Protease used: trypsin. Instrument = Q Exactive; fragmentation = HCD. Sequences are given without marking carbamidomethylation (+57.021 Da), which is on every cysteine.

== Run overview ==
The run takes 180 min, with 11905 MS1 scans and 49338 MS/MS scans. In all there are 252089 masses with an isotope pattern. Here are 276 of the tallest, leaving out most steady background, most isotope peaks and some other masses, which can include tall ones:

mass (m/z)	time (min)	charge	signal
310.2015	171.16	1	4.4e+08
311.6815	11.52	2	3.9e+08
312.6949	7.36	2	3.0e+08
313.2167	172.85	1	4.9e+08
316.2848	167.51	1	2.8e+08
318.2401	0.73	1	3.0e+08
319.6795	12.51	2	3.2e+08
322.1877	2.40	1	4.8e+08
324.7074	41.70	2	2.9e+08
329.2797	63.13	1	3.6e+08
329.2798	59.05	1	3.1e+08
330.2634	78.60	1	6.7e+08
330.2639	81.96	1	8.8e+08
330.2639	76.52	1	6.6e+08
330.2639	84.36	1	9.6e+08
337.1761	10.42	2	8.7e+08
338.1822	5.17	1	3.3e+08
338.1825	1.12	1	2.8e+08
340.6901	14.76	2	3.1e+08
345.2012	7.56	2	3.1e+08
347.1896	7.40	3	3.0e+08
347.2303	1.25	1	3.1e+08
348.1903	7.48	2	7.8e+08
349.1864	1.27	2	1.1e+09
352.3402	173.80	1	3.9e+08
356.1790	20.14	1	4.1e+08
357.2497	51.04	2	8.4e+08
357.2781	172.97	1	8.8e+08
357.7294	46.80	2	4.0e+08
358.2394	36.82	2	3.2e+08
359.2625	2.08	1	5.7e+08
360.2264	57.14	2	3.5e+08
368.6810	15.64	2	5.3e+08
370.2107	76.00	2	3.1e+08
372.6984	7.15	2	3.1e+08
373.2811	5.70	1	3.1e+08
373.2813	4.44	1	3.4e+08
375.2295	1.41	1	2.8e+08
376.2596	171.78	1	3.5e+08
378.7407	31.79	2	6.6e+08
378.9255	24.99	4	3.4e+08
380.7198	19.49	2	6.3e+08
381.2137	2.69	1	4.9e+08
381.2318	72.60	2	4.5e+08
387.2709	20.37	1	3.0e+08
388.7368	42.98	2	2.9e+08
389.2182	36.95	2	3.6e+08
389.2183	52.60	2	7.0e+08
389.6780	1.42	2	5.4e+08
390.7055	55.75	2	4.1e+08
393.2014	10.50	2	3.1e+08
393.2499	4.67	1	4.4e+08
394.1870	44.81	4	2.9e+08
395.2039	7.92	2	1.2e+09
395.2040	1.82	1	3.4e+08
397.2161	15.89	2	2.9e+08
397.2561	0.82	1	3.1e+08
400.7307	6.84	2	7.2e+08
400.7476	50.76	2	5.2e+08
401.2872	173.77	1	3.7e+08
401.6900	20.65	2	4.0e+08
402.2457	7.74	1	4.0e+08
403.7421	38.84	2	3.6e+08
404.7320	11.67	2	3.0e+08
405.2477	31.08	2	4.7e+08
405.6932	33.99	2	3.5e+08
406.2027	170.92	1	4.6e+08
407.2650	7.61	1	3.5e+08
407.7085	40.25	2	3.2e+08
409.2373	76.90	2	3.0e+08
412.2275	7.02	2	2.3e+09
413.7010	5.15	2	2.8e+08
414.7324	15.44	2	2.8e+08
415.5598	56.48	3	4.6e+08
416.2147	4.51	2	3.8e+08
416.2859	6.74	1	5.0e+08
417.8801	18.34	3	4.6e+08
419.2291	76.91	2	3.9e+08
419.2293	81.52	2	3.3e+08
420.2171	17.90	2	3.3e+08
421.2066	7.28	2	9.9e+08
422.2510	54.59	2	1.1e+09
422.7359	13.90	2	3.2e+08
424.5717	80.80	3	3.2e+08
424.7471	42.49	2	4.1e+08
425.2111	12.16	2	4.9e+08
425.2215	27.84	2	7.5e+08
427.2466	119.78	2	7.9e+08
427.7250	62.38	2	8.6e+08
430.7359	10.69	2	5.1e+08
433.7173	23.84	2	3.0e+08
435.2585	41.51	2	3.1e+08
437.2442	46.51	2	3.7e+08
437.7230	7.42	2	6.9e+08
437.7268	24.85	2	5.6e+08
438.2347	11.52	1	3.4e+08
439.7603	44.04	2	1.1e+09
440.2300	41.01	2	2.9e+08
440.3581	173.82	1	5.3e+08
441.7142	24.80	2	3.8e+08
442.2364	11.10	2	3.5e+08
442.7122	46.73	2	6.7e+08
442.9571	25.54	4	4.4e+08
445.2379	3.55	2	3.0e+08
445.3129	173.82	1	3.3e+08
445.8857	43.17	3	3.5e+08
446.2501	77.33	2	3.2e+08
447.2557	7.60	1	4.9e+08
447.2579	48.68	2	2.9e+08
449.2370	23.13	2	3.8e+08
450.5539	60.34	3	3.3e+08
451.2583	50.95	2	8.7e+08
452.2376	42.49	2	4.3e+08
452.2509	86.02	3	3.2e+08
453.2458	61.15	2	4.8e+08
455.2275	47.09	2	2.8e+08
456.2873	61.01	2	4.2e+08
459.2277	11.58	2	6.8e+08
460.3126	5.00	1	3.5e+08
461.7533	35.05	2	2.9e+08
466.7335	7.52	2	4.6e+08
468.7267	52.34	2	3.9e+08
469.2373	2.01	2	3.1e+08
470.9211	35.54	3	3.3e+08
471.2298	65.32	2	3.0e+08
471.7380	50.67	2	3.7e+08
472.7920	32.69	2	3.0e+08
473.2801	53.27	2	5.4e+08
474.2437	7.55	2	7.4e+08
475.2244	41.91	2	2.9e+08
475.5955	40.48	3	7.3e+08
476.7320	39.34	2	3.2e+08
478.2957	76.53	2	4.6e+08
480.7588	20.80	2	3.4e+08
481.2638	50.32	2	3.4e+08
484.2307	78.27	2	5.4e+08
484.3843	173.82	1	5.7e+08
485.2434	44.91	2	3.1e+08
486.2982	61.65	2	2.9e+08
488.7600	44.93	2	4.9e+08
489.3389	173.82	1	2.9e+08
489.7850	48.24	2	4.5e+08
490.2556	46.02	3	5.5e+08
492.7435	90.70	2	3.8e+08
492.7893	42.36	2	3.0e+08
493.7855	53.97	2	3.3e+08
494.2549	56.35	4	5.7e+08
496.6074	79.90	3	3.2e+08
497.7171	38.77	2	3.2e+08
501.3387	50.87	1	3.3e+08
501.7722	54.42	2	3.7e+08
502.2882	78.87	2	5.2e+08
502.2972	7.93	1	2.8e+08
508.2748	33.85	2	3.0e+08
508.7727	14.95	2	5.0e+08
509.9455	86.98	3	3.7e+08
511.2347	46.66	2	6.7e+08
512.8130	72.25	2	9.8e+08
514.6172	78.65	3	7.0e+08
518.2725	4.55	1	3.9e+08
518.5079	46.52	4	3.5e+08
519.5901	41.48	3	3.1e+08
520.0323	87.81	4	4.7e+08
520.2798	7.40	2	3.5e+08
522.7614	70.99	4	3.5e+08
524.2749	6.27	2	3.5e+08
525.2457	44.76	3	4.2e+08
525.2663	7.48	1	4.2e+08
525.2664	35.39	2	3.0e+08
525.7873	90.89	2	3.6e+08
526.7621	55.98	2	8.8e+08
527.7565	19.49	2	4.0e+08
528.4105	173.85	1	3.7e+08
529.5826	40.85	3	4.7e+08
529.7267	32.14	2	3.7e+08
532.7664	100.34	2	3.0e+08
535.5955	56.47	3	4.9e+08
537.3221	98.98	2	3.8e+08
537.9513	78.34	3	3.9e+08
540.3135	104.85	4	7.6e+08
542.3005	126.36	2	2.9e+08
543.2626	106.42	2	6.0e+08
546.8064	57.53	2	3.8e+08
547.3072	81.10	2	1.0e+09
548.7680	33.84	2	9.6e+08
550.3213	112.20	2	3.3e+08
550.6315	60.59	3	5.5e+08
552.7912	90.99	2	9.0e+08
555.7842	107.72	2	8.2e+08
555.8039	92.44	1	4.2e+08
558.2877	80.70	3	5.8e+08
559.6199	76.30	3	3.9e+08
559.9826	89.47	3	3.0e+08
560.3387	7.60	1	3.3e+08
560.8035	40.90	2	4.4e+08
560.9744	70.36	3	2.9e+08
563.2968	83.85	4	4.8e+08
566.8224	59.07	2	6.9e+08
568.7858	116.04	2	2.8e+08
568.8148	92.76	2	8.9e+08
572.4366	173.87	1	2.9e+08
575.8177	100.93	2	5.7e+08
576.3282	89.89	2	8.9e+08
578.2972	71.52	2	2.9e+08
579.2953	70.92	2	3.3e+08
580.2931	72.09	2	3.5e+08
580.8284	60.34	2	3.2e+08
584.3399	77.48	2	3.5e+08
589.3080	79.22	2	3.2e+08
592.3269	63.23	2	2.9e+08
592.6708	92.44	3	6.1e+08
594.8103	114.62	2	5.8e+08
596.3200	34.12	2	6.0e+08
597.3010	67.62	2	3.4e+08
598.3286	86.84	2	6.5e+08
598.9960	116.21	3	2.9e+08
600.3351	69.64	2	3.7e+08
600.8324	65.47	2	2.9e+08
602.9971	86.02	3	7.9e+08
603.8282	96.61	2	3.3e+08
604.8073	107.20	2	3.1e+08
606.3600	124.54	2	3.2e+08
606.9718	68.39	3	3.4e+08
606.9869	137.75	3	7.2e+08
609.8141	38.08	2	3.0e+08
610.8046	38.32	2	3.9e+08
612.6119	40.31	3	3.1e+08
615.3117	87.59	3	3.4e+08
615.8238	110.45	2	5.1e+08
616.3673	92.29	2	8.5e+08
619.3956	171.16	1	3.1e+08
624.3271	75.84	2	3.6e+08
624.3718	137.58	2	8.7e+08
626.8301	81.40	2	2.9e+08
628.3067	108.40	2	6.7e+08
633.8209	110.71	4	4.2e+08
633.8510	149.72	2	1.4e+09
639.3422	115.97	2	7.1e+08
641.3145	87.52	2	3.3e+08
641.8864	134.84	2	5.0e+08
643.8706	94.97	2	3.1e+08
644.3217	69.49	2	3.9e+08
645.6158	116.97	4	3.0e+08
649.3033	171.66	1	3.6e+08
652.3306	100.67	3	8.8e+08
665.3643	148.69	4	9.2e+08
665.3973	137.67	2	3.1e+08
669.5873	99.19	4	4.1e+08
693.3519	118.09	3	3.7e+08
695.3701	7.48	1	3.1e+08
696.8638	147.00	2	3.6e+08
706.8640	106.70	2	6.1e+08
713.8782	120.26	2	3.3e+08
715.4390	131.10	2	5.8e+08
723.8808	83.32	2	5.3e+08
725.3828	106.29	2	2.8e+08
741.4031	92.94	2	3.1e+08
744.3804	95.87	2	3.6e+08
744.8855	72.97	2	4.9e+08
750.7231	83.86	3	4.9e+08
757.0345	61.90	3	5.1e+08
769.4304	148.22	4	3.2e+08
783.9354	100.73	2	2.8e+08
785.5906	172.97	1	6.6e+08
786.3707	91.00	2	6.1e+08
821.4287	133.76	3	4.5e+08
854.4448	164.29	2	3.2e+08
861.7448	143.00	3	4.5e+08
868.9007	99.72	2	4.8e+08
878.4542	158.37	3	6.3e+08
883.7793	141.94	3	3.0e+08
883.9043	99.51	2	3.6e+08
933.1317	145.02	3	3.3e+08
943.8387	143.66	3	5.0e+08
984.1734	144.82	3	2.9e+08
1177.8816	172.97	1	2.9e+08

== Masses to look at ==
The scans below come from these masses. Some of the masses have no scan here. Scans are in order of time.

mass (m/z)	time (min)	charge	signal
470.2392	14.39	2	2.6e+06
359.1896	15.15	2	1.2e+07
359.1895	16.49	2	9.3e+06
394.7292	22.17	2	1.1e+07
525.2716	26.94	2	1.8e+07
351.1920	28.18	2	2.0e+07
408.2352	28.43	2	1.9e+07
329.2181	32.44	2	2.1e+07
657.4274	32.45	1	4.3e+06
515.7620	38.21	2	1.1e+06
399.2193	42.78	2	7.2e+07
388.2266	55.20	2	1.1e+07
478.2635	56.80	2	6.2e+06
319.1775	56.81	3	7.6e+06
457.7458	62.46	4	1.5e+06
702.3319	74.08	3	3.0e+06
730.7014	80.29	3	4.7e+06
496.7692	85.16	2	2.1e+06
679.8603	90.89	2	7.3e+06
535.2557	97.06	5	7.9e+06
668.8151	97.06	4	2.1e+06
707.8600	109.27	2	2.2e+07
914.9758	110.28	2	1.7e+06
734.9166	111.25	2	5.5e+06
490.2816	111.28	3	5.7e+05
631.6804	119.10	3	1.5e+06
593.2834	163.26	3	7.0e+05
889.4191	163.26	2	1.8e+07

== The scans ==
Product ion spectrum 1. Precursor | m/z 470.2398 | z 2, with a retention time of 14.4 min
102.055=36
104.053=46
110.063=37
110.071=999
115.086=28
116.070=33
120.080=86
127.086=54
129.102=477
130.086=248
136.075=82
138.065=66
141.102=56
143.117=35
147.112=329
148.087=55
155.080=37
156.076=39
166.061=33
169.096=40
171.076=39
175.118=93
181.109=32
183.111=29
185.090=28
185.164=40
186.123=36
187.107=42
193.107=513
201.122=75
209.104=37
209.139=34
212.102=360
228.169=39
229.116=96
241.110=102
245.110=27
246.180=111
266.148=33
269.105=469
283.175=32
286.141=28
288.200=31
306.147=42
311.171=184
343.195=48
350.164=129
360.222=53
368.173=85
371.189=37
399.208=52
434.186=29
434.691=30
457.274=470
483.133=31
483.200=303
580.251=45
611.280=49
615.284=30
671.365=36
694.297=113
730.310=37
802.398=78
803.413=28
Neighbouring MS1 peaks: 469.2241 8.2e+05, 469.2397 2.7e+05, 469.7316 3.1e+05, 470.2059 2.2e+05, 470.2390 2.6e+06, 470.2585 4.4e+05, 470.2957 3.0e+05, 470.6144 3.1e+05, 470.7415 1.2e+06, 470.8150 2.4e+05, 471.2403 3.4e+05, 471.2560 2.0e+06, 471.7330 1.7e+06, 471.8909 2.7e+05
Ranked matches:
#1 HMVDPNVK	0.99
Ions assigned:
104.053 imm M
110.071 imm H
129.102 y1-H2O
130.086 y1-NH3
147.112 y1
212.102 PN internal
228.169 y2-H2O
241.110 a2
246.180 y2
269.105 b2
311.171 PNV internal
343.195 y3-NH3
350.164 b3-H2O
360.222 y3
368.173 b3
457.274 y4
483.200 b4
580.251 b5
671.365 y6
694.297 b6

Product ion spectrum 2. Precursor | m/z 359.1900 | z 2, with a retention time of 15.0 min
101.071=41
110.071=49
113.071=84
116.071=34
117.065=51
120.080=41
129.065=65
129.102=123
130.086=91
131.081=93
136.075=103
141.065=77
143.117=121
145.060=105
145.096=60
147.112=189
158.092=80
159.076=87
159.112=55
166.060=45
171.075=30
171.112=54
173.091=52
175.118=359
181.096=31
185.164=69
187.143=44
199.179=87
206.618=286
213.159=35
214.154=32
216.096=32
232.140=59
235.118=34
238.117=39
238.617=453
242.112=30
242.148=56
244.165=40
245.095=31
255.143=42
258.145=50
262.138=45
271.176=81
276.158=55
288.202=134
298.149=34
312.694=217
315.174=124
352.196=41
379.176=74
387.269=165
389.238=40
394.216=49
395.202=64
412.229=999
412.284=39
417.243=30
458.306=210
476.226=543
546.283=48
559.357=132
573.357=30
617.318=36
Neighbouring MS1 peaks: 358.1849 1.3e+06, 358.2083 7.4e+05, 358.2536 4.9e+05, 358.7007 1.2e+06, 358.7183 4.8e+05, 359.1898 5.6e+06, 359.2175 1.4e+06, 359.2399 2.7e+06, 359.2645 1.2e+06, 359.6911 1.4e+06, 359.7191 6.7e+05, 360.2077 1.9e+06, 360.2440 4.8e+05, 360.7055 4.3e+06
Ranked matches:
#1 AGIPM[+15.9949]GR	0.95
Ions assigned:
101.071 a2
129.065 b2
158.092 y1-NH3
175.118 y1
206.618 y4-CH4SO^2
214.154 a3
232.140 y2
238.617 y4^2
242.148 b3
315.174 y3-CH4SO
379.176 y3
412.229 y4-CH4SO
476.226 y4

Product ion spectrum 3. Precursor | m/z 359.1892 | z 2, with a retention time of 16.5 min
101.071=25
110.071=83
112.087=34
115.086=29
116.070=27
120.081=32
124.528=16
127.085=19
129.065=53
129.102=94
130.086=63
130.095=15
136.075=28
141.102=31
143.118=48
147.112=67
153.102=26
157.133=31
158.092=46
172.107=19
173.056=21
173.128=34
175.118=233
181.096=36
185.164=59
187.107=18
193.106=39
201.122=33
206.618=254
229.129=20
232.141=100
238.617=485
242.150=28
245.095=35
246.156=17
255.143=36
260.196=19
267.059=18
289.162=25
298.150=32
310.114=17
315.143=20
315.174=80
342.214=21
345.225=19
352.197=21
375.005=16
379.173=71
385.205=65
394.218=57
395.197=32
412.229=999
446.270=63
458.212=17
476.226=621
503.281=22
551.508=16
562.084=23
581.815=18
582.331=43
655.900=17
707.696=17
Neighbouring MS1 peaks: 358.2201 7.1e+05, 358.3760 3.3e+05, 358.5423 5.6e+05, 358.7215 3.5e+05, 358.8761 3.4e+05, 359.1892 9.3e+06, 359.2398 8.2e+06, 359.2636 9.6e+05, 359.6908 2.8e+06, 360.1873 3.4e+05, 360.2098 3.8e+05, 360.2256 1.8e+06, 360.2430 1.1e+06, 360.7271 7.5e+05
The same precursor as scan 2. Recurring here: scan 2's b2, b3, y1, y2, y3, y4 and y4^2.
Ranked matches:
#1 AGIPM[+15.9949]GR	0.95
Ions assigned:
101.071 a2
112.087 imm R-NH3
129.065 b2
158.092 y1-NH3
175.118 y1
206.618 y4-CH4SO^2
232.141 y2
238.617 y4^2
242.150 b3
315.174 y3-CH4SO
379.173 y3
412.229 y4-CH4SO
476.226 y4
582.331 y6-CH4SO

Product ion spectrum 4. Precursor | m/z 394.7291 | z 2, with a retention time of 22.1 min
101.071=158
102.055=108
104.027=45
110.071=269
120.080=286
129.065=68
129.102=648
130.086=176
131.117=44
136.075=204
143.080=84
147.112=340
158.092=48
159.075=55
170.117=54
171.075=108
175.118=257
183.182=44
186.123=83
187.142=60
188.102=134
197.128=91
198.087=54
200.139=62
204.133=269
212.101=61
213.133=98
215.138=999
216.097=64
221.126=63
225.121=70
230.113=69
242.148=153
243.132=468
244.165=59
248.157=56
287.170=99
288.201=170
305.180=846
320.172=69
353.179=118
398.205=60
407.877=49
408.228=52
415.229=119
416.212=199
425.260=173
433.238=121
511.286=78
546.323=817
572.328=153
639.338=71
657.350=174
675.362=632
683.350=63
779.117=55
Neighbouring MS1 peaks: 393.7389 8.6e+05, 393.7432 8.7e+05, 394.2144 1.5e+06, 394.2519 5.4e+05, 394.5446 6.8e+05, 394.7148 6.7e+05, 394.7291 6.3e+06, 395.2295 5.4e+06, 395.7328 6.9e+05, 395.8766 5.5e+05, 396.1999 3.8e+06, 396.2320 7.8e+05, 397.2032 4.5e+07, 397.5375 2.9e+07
Ranked matches:
#1 IELQTGK	0.98
Ions assigned:
101.071 imm Q
102.055 imm E
129.102 y1-H2O
130.086 y1-NH3
147.112 y1
159.075 TG internal
186.123 y2-H2O
204.133 y2
212.101 QT-H2O internal
215.138 a2
225.121 b2-H2O
230.113 QT internal
242.148 LQ internal
243.132 b2
287.170 y3-H2O
305.180 y3
415.229 y4-H2O
416.212 y4-NH3
433.238 y4
546.323 y5
657.350 y6-H2O
675.362 y6

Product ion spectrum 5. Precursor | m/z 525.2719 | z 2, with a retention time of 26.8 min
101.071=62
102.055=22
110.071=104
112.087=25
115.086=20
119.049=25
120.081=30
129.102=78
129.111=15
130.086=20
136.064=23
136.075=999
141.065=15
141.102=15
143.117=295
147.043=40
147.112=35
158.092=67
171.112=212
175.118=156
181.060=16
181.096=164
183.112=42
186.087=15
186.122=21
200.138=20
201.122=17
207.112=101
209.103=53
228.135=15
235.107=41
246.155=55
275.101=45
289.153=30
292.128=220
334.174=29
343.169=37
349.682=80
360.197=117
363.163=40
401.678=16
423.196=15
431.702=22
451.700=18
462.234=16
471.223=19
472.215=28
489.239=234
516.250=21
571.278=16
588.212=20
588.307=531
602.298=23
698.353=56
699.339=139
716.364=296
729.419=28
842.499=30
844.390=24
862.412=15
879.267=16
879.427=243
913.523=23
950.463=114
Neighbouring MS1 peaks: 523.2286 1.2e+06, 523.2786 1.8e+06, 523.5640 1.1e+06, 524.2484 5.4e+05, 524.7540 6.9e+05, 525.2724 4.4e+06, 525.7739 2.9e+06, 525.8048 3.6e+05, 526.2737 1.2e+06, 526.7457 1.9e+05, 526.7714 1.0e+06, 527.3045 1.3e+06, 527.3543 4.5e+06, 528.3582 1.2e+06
Ranked matches:
#1 VAYQVENAR	0.99
Ions assigned:
101.071 imm Q
102.055 imm E
112.087 imm R-NH3
129.111 imm R
136.075 imm Y
143.117 a2
158.092 y1-NH3
171.112 b2
175.118 y1
186.087 NA internal
200.138 QV-CO internal
207.112 AY-CO internal
228.135 QV internal
235.107 AY internal
246.155 y2
292.128 YQ internal
334.174 b3
343.169 y3-NH3
349.682 y6-H2O^2
360.197 y3
363.163 AYQ internal
431.702 y7-NH3^2
462.234 b4
472.215 y4-NH3
489.239 y4
571.278 y5-NH3
588.307 y5
698.353 y6-H2O
699.339 y6-NH3
716.364 y6
879.427 y7
950.463 y8

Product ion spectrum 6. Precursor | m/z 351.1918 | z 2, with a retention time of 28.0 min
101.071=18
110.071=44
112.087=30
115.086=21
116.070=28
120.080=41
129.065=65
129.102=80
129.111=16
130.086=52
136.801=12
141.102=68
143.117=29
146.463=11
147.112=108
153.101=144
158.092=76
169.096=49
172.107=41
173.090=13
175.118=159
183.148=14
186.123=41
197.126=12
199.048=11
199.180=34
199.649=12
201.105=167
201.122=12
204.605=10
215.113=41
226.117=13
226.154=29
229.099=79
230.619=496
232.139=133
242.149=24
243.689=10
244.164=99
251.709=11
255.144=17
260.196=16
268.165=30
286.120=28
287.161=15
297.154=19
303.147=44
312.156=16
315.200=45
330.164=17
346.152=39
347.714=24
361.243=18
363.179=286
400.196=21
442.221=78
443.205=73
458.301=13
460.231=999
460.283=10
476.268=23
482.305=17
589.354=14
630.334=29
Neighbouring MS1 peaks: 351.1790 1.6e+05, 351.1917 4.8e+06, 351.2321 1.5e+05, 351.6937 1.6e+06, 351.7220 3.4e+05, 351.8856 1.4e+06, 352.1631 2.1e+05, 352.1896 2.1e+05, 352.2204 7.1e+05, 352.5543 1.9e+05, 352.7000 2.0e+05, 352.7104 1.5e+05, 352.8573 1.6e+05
Against scan 3, the neutral mass is about 15.99 Da lighter. Recurring here: scan 3's b2, b3, y1 and y2. Shifted by that mass, divided by the ion's charge: scan 3's y3 to 363.179, y4 to 460.231, y4^2 to 230.619.
Ranked matches:
#1 AGIPMGR	0.99
Ions assigned:
101.071 a2
112.087 imm R-NH3
129.065 b2
129.111 imm R
158.092 y1-NH3
175.118 y1
201.105 PM-CO internal
215.113 y2-NH3
229.099 PM internal
230.619 y4^2
232.139 y2
242.149 b3
268.165 GIP internal
286.120 PMG internal
287.161 y5^2
346.152 y3-NH3
363.179 y3
442.221 y4-H2O
443.205 y4-NH3
460.231 y4
630.334 y6

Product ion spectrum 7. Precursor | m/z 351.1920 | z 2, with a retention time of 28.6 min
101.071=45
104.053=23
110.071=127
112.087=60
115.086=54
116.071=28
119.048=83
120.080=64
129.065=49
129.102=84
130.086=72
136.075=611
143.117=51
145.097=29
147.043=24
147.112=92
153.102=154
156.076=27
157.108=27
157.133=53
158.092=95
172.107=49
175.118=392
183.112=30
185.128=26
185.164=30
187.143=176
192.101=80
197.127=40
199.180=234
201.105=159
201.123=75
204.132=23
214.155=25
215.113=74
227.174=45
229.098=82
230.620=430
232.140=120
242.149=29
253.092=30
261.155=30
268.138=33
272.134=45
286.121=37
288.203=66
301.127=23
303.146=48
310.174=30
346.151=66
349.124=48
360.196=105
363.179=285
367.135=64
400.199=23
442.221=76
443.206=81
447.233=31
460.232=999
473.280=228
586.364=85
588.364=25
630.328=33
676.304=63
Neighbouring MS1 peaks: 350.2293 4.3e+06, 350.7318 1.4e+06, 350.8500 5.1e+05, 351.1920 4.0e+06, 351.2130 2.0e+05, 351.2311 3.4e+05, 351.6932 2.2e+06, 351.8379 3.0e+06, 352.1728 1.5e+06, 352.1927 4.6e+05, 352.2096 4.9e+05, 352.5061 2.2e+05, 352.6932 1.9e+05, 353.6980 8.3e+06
The same precursor as scan 6. The peaks in common include scan 6's b2, b3, y1, y2, y3, y4 and y4^2.
Ranked matches:
#1 AGIPMGR	0.99
Ions assigned:
101.071 a2
104.053 imm M
112.087 imm R-NH3
129.065 b2
157.108 y1-H2O
158.092 y1-NH3
175.118 y1
201.105 PM-CO internal
214.155 a3
215.113 y2-NH3
229.098 PM internal
230.620 y4^2
232.140 y2
242.149 b3
286.121 PMG internal
346.151 y3-NH3
363.179 y3
442.221 y4-H2O
443.206 y4-NH3
460.232 y4

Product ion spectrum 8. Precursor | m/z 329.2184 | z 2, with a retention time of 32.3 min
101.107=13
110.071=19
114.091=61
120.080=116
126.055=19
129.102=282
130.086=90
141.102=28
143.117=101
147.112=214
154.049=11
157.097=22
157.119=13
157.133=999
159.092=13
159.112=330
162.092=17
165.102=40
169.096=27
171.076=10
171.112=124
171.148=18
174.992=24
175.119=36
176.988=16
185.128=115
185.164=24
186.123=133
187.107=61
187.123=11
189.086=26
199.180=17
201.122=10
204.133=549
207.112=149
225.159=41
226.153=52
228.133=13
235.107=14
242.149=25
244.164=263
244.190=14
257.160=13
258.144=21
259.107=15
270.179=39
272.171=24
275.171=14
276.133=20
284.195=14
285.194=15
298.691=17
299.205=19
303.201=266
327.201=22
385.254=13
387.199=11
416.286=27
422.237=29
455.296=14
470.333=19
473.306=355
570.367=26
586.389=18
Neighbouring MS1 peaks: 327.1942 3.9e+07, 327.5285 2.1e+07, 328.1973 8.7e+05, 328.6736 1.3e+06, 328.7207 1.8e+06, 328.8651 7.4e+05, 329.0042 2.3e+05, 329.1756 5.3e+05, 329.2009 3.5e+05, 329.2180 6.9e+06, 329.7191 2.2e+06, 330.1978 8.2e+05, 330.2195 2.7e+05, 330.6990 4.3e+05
Ranked matches:
#1 AIGLVGK	0.95
Ions assigned:
101.107 imm K
129.102 y1-H2O
130.086 y1-NH3
143.117 IG-CO internal
147.112 y1
157.097 VG internal
157.133 a2
171.112 IG internal
185.128 b2
186.123 y2-H2O
187.107 y2-NH3
204.133 y2
242.149 b3
270.179 GLV internal
284.195 IGL internal
285.194 y3-H2O
303.201 y3
327.201 GLVG internal
416.286 y4
473.306 y5
586.389 y6

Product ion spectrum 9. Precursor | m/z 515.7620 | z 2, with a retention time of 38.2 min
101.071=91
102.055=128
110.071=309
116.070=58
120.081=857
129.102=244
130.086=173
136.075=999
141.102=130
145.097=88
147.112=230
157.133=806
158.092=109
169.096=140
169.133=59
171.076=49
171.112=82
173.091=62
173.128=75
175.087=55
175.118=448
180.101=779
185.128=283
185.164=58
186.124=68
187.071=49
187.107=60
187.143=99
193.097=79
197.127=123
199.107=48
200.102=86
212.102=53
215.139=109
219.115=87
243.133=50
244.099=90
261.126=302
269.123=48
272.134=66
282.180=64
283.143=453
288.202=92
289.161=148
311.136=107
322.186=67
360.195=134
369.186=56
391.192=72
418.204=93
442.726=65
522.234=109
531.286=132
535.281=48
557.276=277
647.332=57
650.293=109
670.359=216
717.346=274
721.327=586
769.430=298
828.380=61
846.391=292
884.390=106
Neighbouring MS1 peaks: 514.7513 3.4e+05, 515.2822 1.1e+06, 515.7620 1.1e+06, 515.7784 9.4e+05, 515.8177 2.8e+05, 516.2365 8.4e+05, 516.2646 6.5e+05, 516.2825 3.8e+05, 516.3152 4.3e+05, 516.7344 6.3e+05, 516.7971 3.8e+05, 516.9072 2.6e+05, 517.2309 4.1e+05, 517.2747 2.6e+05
Ranked matches:
#1 ALEGELENR	0.95
Ions assigned:
102.055 imm E
157.133 a2
158.092 y1-NH3
175.118 y1
185.128 b2
272.134 y2-NH3
289.161 y2
418.204 y3
531.286 y4
717.346 y6
828.380 y7-H2O
846.391 y7
Likely co-fragmented peptide: FYAQMSER, 2+, precursor 516.23. Ions: b2 311.136, y3 391.192, y4 522.234, y5 650.293, y6 721.327, y7 884.390

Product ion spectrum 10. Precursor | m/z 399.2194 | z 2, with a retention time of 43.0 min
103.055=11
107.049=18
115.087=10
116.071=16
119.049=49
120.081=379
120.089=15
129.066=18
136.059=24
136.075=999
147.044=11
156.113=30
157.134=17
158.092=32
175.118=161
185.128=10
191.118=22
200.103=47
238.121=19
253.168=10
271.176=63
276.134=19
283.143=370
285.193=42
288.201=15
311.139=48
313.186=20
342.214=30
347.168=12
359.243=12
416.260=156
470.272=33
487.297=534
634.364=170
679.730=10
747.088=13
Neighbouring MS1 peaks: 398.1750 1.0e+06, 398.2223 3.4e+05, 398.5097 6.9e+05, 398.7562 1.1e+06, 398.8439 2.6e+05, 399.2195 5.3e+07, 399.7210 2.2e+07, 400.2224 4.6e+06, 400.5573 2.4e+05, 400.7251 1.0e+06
Ranked matches:
#1 YFAGAIR	0.99
Ions assigned:
120.081 imm F
129.066 AG internal
136.075 imm Y
157.134 AI-CO internal
158.092 y1-NH3
175.118 y1
185.128 AI internal
200.103 AGA internal
271.176 y2-NH3
276.134 FAG internal
283.143 a2
288.201 y2
311.139 b2
313.186 AGAI internal
342.214 y3-NH3
347.168 FAGA internal
359.243 y3
416.260 y4
470.272 y5-NH3
487.297 y5
634.364 y6

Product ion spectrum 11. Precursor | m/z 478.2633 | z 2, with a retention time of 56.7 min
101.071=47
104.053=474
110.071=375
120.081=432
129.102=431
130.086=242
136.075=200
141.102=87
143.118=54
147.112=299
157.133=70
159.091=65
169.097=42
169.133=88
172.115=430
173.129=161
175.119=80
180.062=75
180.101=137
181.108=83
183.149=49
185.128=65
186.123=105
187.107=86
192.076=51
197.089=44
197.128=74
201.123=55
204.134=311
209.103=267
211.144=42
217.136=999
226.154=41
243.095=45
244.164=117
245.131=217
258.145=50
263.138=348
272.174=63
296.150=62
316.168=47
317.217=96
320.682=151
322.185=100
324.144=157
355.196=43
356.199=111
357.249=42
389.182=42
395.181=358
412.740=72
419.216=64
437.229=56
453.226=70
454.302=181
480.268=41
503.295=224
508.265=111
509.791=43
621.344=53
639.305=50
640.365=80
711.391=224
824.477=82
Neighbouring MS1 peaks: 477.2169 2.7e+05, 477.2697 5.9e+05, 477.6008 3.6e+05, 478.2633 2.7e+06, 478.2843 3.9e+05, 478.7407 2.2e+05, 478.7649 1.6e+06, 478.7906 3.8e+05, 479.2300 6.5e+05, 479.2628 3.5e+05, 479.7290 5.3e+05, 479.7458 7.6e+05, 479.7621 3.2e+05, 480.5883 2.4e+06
Ranked matches:
#1 MIAHWLGK	0.99
Ions assigned:
104.053 imm M
110.071 imm H
129.102 y1-H2O
130.086 y1-NH3
147.112 y1
157.133 IA-CO internal
159.091 imm W
181.108 AH-CO internal
185.128 IA internal
186.123 y2-H2O
187.107 y2-NH3
204.134 y2
209.103 AH internal
217.136 a2
245.131 b2
296.150 HW-CO internal
316.168 b3
317.217 y3
320.682 y5^2
322.185 IAH internal
324.144 HW internal
356.199 y6^2
395.181 AHW internal
412.740 y7^2
437.229 HWL internal
453.226 b4
503.295 y4
508.265 IAHW internal
639.305 b5
711.391 y6
824.477 y7

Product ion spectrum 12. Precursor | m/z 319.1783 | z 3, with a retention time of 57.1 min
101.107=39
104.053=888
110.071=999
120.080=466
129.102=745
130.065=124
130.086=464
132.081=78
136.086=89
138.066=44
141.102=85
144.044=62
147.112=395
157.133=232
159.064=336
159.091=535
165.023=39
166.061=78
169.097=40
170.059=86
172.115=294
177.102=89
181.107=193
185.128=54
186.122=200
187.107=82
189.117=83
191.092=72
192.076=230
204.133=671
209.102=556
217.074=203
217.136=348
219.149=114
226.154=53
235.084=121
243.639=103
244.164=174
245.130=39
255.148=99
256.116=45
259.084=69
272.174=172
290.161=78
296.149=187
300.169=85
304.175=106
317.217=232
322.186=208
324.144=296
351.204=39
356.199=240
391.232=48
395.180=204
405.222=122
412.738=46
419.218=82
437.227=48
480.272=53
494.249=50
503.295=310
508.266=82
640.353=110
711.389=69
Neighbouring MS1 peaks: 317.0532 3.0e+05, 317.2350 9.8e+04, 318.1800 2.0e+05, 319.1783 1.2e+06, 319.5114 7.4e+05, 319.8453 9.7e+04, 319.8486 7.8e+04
Same neutral mass as scan 11, in a different charge state and at about the same time. The peaks in common include scan 11's b2, y1, y2, y3, y4, y6, y6^2 and y7^2.
Ranked matches:
#1 MIAHWLGK	0.99
Ions assigned:
101.107 imm K
104.053 imm M
110.071 imm H
129.102 y1-H2O
130.086 y1-NH3
147.112 y1
157.133 IA-CO internal
159.091 imm W
181.107 AH-CO internal
185.128 IA internal
186.122 y2-H2O
187.107 y2-NH3
204.133 y2
209.102 AH internal
217.136 a2
243.639 y4-NH3^2
245.130 b2
272.174 WL-CO internal
296.149 HW-CO internal
300.169 WL internal
317.217 y3
322.186 IAH internal
324.144 HW internal
356.199 y6^2
395.180 AHW internal
412.738 y7^2
437.227 HWL internal
494.249 HWLG internal
503.295 y4
508.266 IAHW internal
640.353 y5
711.389 y6

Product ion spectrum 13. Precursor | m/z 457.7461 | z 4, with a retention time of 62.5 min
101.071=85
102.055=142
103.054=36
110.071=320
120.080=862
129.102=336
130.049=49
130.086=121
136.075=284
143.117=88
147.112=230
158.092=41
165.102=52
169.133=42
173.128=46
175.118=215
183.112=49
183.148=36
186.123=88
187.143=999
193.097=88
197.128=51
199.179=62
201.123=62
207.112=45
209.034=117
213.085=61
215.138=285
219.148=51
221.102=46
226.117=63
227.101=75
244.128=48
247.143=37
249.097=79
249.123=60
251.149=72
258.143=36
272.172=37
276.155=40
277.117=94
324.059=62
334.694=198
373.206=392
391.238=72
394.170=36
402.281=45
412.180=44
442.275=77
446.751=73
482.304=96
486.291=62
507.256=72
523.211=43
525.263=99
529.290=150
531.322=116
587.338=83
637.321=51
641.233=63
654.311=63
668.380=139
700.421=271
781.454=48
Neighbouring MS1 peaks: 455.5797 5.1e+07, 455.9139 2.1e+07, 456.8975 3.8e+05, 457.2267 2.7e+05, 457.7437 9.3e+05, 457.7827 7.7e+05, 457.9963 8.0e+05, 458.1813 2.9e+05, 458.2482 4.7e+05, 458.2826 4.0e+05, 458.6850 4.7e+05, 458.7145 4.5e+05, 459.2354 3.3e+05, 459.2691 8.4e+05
Ranked matches:
#1 EGDKIEVFEIHEVKR	0.90
Ions assigned:
102.055 a1
110.071 imm H
120.080 imm F
158.092 y1-NH3
175.118 y1
334.694 y5^2
391.238 y6^2
402.281 y3
412.180 b4-H2O
446.751 y7-H2O^2
525.263 b5-H2O
529.290 y8^2
531.322 y4
654.311 b6-H2O
668.380 y5

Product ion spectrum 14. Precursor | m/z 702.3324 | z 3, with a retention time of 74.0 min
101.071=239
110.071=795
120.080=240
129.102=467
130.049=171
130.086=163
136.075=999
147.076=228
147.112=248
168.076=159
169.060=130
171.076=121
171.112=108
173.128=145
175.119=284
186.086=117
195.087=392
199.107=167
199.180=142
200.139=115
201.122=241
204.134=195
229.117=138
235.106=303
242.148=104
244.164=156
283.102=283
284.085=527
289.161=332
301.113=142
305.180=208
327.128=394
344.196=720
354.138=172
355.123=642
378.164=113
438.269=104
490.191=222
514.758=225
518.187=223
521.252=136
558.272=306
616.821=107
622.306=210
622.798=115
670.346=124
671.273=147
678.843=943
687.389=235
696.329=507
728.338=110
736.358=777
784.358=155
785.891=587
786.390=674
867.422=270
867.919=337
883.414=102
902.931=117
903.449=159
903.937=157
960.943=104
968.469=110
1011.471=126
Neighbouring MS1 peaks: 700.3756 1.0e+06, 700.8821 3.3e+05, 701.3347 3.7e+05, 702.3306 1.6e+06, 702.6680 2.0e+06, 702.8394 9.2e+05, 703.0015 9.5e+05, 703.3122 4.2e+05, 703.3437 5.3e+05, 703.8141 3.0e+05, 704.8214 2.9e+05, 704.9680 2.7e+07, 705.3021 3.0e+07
Ranked matches:
#1 QGDAYVDLQSPEDIRENR	0.99
Ions assigned:
101.071 a1
136.075 imm Y
168.076 b2-H2O
169.060 b2-NH3
175.119 y1
186.086 b2
201.122 DL-CO internal
229.117 DL internal
235.106 AY internal
242.148 LQ internal
283.102 b3-H2O
284.085 b3-NH3
289.161 y2
301.113 b3
344.196 y5^2
354.138 b4-H2O
355.123 b4-NH3
378.164 YVD internal
514.758 y8^2
518.187 b5-NH3
558.272 y9^2
622.306 y10^2
678.843 y11^2
687.389 y5
696.329 precursor-H2O^3
736.358 y12^2
785.891 y13^2
786.390 y13^2+i
867.422 y14^2
867.919 y14^2+i

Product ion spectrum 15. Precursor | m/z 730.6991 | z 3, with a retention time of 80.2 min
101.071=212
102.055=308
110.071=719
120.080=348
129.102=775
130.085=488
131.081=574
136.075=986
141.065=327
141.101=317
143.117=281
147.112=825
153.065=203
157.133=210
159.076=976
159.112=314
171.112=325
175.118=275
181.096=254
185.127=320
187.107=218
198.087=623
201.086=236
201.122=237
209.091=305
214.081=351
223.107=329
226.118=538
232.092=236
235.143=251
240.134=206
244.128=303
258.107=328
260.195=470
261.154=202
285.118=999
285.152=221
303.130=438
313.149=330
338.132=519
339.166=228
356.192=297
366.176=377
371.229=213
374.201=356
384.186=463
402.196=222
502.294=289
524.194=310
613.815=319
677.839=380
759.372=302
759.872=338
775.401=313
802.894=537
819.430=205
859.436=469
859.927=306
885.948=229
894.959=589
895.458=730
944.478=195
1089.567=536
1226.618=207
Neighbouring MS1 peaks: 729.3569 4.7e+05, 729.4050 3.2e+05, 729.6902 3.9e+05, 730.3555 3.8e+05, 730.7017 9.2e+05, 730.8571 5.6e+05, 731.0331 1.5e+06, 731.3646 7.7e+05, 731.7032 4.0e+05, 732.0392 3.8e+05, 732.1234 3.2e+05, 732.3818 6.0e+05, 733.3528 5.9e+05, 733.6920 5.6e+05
Ranked matches:
#1 ASGSVALSYGAHSNLCINQIK	0.99
Ions assigned:
101.071 imm Q
110.071 imm H
129.102 y1-H2O
130.085 y1-NH3
131.081 a2
136.075 imm Y
141.065 b2-H2O
143.117 VA-CO internal
147.112 y1
157.133 AL-CO internal
159.076 b2
159.112 SV-CO internal
171.112 VA internal
185.127 AL internal
187.107 SV internal
198.087 b3-H2O
201.122 LS internal
214.081 SGS-H2O internal
226.118 GSV-H2O internal
232.092 SGS internal
244.128 GSV internal
260.195 y2
285.118 b4-H2O
303.130 b4
356.192 INQ internal
371.229 y3-NH3
374.201 a5
384.186 b5-H2O
402.196 b5
502.294 y4
613.815 y10^2
677.839 y12^2
759.372 y13^2
759.872 y13^2+i
775.401 y6
802.894 y14^2
859.436 y15^2
885.948 y16-H2O^2
894.959 y16^2
895.458 y16^2+i
944.478 y17^2
1089.567 y9
1226.618 y10

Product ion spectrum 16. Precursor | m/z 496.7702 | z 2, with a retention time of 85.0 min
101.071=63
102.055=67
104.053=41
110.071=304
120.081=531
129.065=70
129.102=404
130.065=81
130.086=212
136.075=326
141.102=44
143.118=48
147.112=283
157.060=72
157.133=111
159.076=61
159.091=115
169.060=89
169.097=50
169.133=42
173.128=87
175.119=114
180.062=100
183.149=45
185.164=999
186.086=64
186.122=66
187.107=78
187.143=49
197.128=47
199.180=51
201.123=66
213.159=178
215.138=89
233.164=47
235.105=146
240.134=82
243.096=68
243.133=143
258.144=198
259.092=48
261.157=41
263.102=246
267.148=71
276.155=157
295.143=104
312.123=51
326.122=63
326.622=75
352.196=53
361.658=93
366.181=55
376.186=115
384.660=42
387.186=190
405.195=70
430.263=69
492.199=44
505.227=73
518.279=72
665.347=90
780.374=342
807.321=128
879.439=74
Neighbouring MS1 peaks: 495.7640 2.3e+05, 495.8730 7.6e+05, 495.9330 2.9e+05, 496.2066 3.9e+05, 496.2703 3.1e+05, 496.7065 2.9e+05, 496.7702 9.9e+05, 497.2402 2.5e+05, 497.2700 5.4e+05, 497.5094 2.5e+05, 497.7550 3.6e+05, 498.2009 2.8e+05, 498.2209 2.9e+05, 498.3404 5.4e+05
Ranked matches:
#1 IVDFIEEK	0.50
#2 LVDFLEEK	0.50
I/L variants: identical fragment masses.
Ions assigned for the first candidate:
102.055 imm E
120.081 imm F
129.102 y1-H2O
130.086 y1-NH3
147.112 y1
185.164 a2
213.159 b2
215.138 IE-CO internal
233.164 FI-CO internal
235.105 DF-CO internal
243.133 IE internal
258.144 y2-H2O
259.092 EE internal
261.157 FI internal
263.102 DF internal
276.155 y2
376.186 DFI internal
387.186 y3-H2O
405.195 y3
505.227 DFIE internal
518.279 y4
665.347 y5
780.374 y6
879.439 y7

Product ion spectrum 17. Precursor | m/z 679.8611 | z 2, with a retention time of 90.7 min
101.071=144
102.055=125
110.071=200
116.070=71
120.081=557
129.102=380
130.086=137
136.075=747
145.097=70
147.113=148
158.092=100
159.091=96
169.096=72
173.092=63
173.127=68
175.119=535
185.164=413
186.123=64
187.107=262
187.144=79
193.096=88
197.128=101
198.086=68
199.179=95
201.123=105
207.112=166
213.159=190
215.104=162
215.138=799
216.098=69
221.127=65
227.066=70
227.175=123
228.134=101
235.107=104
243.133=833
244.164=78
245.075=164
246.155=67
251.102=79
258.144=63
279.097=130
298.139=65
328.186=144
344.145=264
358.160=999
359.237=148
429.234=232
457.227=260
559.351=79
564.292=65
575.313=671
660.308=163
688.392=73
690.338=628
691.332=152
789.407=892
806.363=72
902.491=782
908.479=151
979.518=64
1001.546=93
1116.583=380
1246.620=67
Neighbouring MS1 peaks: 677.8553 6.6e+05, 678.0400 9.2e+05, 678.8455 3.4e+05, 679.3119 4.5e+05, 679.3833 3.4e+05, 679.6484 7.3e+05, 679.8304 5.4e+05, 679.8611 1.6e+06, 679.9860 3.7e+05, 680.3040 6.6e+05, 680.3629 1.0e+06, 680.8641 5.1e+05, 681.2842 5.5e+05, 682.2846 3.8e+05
Ranked matches:
#1 IEDVLVDSELAR	0.99
Ions assigned:
102.055 imm E
158.092 y1-NH3
175.119 y1
185.164 VL-CO internal
213.159 VL internal
215.138 a2
227.066 ED-H2O internal
243.133 b2
245.075 ED internal
246.155 y2
328.186 DVL internal
344.145 EDV internal
358.160 b3
359.237 y3
429.234 a4
457.227 b4
575.313 y5
690.338 y6
789.407 y7
902.491 y8
1116.583 y10

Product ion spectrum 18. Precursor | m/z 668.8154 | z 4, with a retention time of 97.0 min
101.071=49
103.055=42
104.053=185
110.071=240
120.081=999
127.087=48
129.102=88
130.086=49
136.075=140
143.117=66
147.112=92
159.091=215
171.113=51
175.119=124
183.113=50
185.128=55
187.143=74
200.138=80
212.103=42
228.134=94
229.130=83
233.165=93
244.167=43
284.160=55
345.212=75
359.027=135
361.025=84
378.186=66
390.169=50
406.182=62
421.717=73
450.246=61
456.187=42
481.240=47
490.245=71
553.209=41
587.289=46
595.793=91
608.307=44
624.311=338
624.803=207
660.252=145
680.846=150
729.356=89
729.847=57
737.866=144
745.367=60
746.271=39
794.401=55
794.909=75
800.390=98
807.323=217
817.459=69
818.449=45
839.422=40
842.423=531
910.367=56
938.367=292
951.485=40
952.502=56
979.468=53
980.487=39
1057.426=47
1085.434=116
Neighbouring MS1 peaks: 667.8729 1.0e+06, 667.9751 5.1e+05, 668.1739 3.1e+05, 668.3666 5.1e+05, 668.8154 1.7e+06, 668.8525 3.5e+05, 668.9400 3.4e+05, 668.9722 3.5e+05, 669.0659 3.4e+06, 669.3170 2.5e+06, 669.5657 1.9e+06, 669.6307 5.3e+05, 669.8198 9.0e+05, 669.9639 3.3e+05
Ranked matches:
#1 SGRDEDFMFLNLGPNHPSAHGAFR	0.99
Ions assigned:
104.053 imm M
110.071 imm H
120.081 imm F
143.117 LG-CO internal
171.113 LG internal
175.119 y1
200.138 LN-CO internal
212.103 PN internal
228.134 LN internal
406.182 GPNH internal
421.717 y8^2
450.246 y4
481.240 y9-H2O^2
490.245 y9^2
587.289 y11-NH3^2
595.793 y11^2
624.311 y12^2
660.252 b6
680.846 y13^2
729.356 y14-NH3^2
737.866 y14^2
745.367 y7
794.401 y15^2
794.909 y15^2+i
807.323 b7
842.423 y8
910.367 a8
938.367 b8
979.468 y9
1085.434 b9

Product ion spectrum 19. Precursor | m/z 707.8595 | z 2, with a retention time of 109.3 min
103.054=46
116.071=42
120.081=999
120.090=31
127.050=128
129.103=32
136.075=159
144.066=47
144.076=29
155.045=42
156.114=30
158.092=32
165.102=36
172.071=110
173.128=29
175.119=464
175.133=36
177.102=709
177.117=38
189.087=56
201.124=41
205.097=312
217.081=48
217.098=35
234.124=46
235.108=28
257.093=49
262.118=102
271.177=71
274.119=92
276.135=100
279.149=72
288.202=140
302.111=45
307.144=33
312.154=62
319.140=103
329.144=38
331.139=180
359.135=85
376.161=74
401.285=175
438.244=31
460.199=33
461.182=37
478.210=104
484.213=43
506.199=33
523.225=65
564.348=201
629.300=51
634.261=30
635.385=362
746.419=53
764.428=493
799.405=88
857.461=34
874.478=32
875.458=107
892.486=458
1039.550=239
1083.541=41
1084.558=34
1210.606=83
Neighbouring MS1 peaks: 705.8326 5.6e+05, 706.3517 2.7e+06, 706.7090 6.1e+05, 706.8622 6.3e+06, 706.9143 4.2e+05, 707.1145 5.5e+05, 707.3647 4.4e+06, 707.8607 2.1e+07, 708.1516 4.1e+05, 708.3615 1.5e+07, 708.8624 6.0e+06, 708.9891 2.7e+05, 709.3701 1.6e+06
Ranked matches:
#1 GFGNFQEAYLIR	0.99
Ions assigned:
120.081 imm F
136.075 imm Y
144.076 GN-CO internal
158.092 y1-NH3
172.071 GN internal
175.119 y1
177.102 a2
205.097 b2
234.124 a3
235.108 AY internal
262.118 b3
271.177 y2-NH3
276.135 FQ internal
288.202 y2
319.140 FGN internal
329.144 QEA internal
359.135 b4-NH3
376.161 b4
401.285 y3
506.199 b5-NH3
523.225 b5
564.348 y4
634.261 b6-NH3
635.385 y5
746.419 y6-H2O
764.428 y6
874.478 y7-H2O
875.458 y7-NH3
892.486 y7
1039.550 y8
1210.606 y10

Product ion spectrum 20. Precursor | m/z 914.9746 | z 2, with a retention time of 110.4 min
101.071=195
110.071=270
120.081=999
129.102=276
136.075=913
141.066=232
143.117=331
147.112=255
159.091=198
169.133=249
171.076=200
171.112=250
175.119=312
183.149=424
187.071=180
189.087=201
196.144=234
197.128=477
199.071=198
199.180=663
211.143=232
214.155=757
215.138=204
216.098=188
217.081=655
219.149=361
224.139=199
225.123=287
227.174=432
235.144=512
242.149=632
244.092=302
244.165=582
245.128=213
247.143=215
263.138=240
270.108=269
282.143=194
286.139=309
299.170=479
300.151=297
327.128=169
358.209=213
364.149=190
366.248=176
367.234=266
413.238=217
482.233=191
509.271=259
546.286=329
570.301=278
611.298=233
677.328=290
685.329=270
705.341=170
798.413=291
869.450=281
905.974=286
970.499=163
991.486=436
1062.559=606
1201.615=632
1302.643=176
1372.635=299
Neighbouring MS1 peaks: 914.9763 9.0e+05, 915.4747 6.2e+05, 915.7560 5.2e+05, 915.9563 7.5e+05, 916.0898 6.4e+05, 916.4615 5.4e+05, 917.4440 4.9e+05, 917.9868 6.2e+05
Ranked matches:
#1 QLGLDTPISQVMSTNPK	0.99
Ions assigned:
101.071 a1
129.102 y1-H2O
147.112 y1
214.155 a2
224.139 b2-H2O
225.123 b2-NH3
242.149 b2
244.165 y2
282.143 b3-NH3
286.139 GLD internal
299.170 b3
358.209 y3
509.271 b5-H2O
546.286 y5
611.298 b6-NH3
677.328 y6
905.974 precursor-H2O^2
991.486 y9
1201.615 y11

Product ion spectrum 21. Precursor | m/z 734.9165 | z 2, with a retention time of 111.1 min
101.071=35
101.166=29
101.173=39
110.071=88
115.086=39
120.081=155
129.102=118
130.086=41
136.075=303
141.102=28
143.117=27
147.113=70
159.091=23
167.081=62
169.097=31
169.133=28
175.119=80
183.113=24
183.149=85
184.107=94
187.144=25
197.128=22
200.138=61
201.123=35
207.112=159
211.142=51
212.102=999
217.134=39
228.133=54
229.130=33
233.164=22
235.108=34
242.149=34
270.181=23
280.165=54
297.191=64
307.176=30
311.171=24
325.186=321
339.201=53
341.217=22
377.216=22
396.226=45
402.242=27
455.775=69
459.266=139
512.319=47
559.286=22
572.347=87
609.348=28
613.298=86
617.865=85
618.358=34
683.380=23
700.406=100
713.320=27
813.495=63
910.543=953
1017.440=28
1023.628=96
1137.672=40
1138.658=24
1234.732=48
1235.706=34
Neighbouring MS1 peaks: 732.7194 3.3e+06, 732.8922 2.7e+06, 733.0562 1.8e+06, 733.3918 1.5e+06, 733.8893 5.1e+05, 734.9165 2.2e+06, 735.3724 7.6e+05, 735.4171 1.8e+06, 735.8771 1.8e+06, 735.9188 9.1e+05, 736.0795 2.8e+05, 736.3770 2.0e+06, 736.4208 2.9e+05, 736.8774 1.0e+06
Ranked matches:
#1 AYPNLPIQLGGGIR	0.99
Ions assigned:
101.071 imm Q
136.075 imm Y
175.119 y1
183.149 LP-CO internal
184.107 PN-CO internal
200.138 NL-CO internal
207.112 a2
211.142 LP internal
212.102 PN internal
228.133 NL internal
235.108 b2
242.149 IQ internal
325.186 PNL internal
339.201 PIQ internal
402.242 y4
455.775 y9^2
459.266 y5
512.319 y10^2
559.286 b5
572.347 y6
609.348 y12-NH3^2
617.865 y12^2
683.380 y7-NH3
700.406 y7
813.495 y8
910.543 y9
1023.628 y10
1137.672 y11
1234.732 y12

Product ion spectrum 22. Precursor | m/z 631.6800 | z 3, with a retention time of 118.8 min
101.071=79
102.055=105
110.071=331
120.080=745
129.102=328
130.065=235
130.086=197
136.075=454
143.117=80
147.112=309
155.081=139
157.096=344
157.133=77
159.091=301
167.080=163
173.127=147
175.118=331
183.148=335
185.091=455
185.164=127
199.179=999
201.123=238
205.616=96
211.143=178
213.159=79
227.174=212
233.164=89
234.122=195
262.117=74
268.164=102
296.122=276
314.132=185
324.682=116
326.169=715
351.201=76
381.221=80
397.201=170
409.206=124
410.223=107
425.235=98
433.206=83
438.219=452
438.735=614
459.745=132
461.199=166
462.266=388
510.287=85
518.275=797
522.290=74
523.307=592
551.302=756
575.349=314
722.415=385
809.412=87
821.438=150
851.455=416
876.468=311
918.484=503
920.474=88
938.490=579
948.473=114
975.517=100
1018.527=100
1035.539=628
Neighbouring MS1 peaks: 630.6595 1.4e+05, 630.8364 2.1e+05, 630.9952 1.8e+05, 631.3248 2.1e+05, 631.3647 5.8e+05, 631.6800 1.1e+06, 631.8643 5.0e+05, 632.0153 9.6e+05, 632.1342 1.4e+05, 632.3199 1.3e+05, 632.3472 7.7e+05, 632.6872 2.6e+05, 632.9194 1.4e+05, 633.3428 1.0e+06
Ranked matches:
#1 RSGHIPLDVPGLEIFDK	0.99
Ions assigned:
102.055 imm E
110.071 imm H
120.080 imm F
129.102 y1-H2O
130.086 y1-NH3
147.112 y1
268.164 PGL internal
324.682 b6^2
326.169 y5^2
381.221 b7^2
409.206 y3
410.223 a4
425.235 PLDV internal
438.219 b4
438.735 b8^2
459.745 y8^2
510.287 PGLEI internal
522.290 y4
523.307 a5
551.302 b5
821.438 y7
876.468 b8
918.484 y8

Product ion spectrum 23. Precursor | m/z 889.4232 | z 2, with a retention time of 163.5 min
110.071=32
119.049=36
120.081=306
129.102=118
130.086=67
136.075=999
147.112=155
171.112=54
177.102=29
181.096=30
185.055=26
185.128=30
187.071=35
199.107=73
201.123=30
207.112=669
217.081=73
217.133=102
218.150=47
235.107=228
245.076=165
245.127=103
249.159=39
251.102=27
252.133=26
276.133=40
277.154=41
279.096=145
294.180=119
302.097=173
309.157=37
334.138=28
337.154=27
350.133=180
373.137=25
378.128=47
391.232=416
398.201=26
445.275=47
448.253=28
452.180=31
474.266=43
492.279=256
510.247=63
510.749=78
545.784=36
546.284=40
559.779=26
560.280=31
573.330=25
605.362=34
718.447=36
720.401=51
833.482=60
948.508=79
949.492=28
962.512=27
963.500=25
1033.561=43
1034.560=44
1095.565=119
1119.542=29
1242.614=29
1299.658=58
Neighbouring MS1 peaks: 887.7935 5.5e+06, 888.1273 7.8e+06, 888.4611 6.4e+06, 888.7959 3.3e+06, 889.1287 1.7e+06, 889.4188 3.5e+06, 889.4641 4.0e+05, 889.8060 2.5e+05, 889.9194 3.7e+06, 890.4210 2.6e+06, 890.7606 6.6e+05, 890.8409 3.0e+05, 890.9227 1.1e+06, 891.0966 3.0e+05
Ranked matches:
#1 AYDEGFFDDLITPFK	0.99
Ions assigned:
120.081 imm F
129.102 y1-H2O
130.086 y1-NH3
136.075 imm Y
147.112 y1
171.112 TP-CO internal
181.096 TP-H2O internal
187.071 EG internal
199.107 TP internal
207.112 a2
217.081 DE-CO internal
217.133 PF-CO internal
235.107 b2
245.076 DE internal
245.127 PF internal
251.102 YD-CO internal
277.154 y2-NH3
279.096 YD internal
294.180 y2
302.097 DEG internal
334.138 EGF internal
350.133 b3
378.128 FDD internal
391.232 y3
474.266 y4-H2O
492.279 y4
605.362 y5
718.447 y6
948.508 y8
1095.565 y9
1299.658 y11

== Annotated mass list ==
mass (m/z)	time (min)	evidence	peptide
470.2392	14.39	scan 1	HMVDPNVK
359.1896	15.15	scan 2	AGIPM[+15.9949]GR
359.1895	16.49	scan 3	AGIPM[+15.9949]GR
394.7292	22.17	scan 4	IELQTGK
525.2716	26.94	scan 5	VAYQVENAR
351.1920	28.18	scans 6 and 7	AGIPMGR
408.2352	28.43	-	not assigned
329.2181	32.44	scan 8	AIGLVGK
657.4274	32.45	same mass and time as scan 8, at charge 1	AIGLVGK
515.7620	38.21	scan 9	ALEGELENR
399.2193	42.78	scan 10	YFAGAIR
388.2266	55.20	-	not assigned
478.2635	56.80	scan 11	MIAHWLGK
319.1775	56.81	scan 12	MIAHWLGK
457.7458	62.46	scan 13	EGDKIEVFEIHEVKR
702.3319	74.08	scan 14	QGDAYVDLQSPEDIRENR
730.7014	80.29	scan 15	ASGSVALSYGAHSNLCINQIK
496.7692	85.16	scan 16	IVDFIEEK (I or L uncertain)
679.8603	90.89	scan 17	IEDVLVDSELAR
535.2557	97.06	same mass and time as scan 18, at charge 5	SGRDEDFMFLNLGPNHPSAHGAFR
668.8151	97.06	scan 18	SGRDEDFMFLNLGPNHPSAHGAFR
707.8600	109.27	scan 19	GFGNFQEAYLIR
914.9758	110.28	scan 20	QLGLDTPISQVMSTNPK
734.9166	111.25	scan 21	AYPNLPIQLGGGIR
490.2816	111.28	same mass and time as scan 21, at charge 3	AYPNLPIQLGGGIR
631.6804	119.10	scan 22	RSGHIPLDVPGLEIFDK
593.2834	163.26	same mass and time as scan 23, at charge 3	AYDEGFFDDLITPFK
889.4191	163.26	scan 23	AYDEGFFDDLITPFK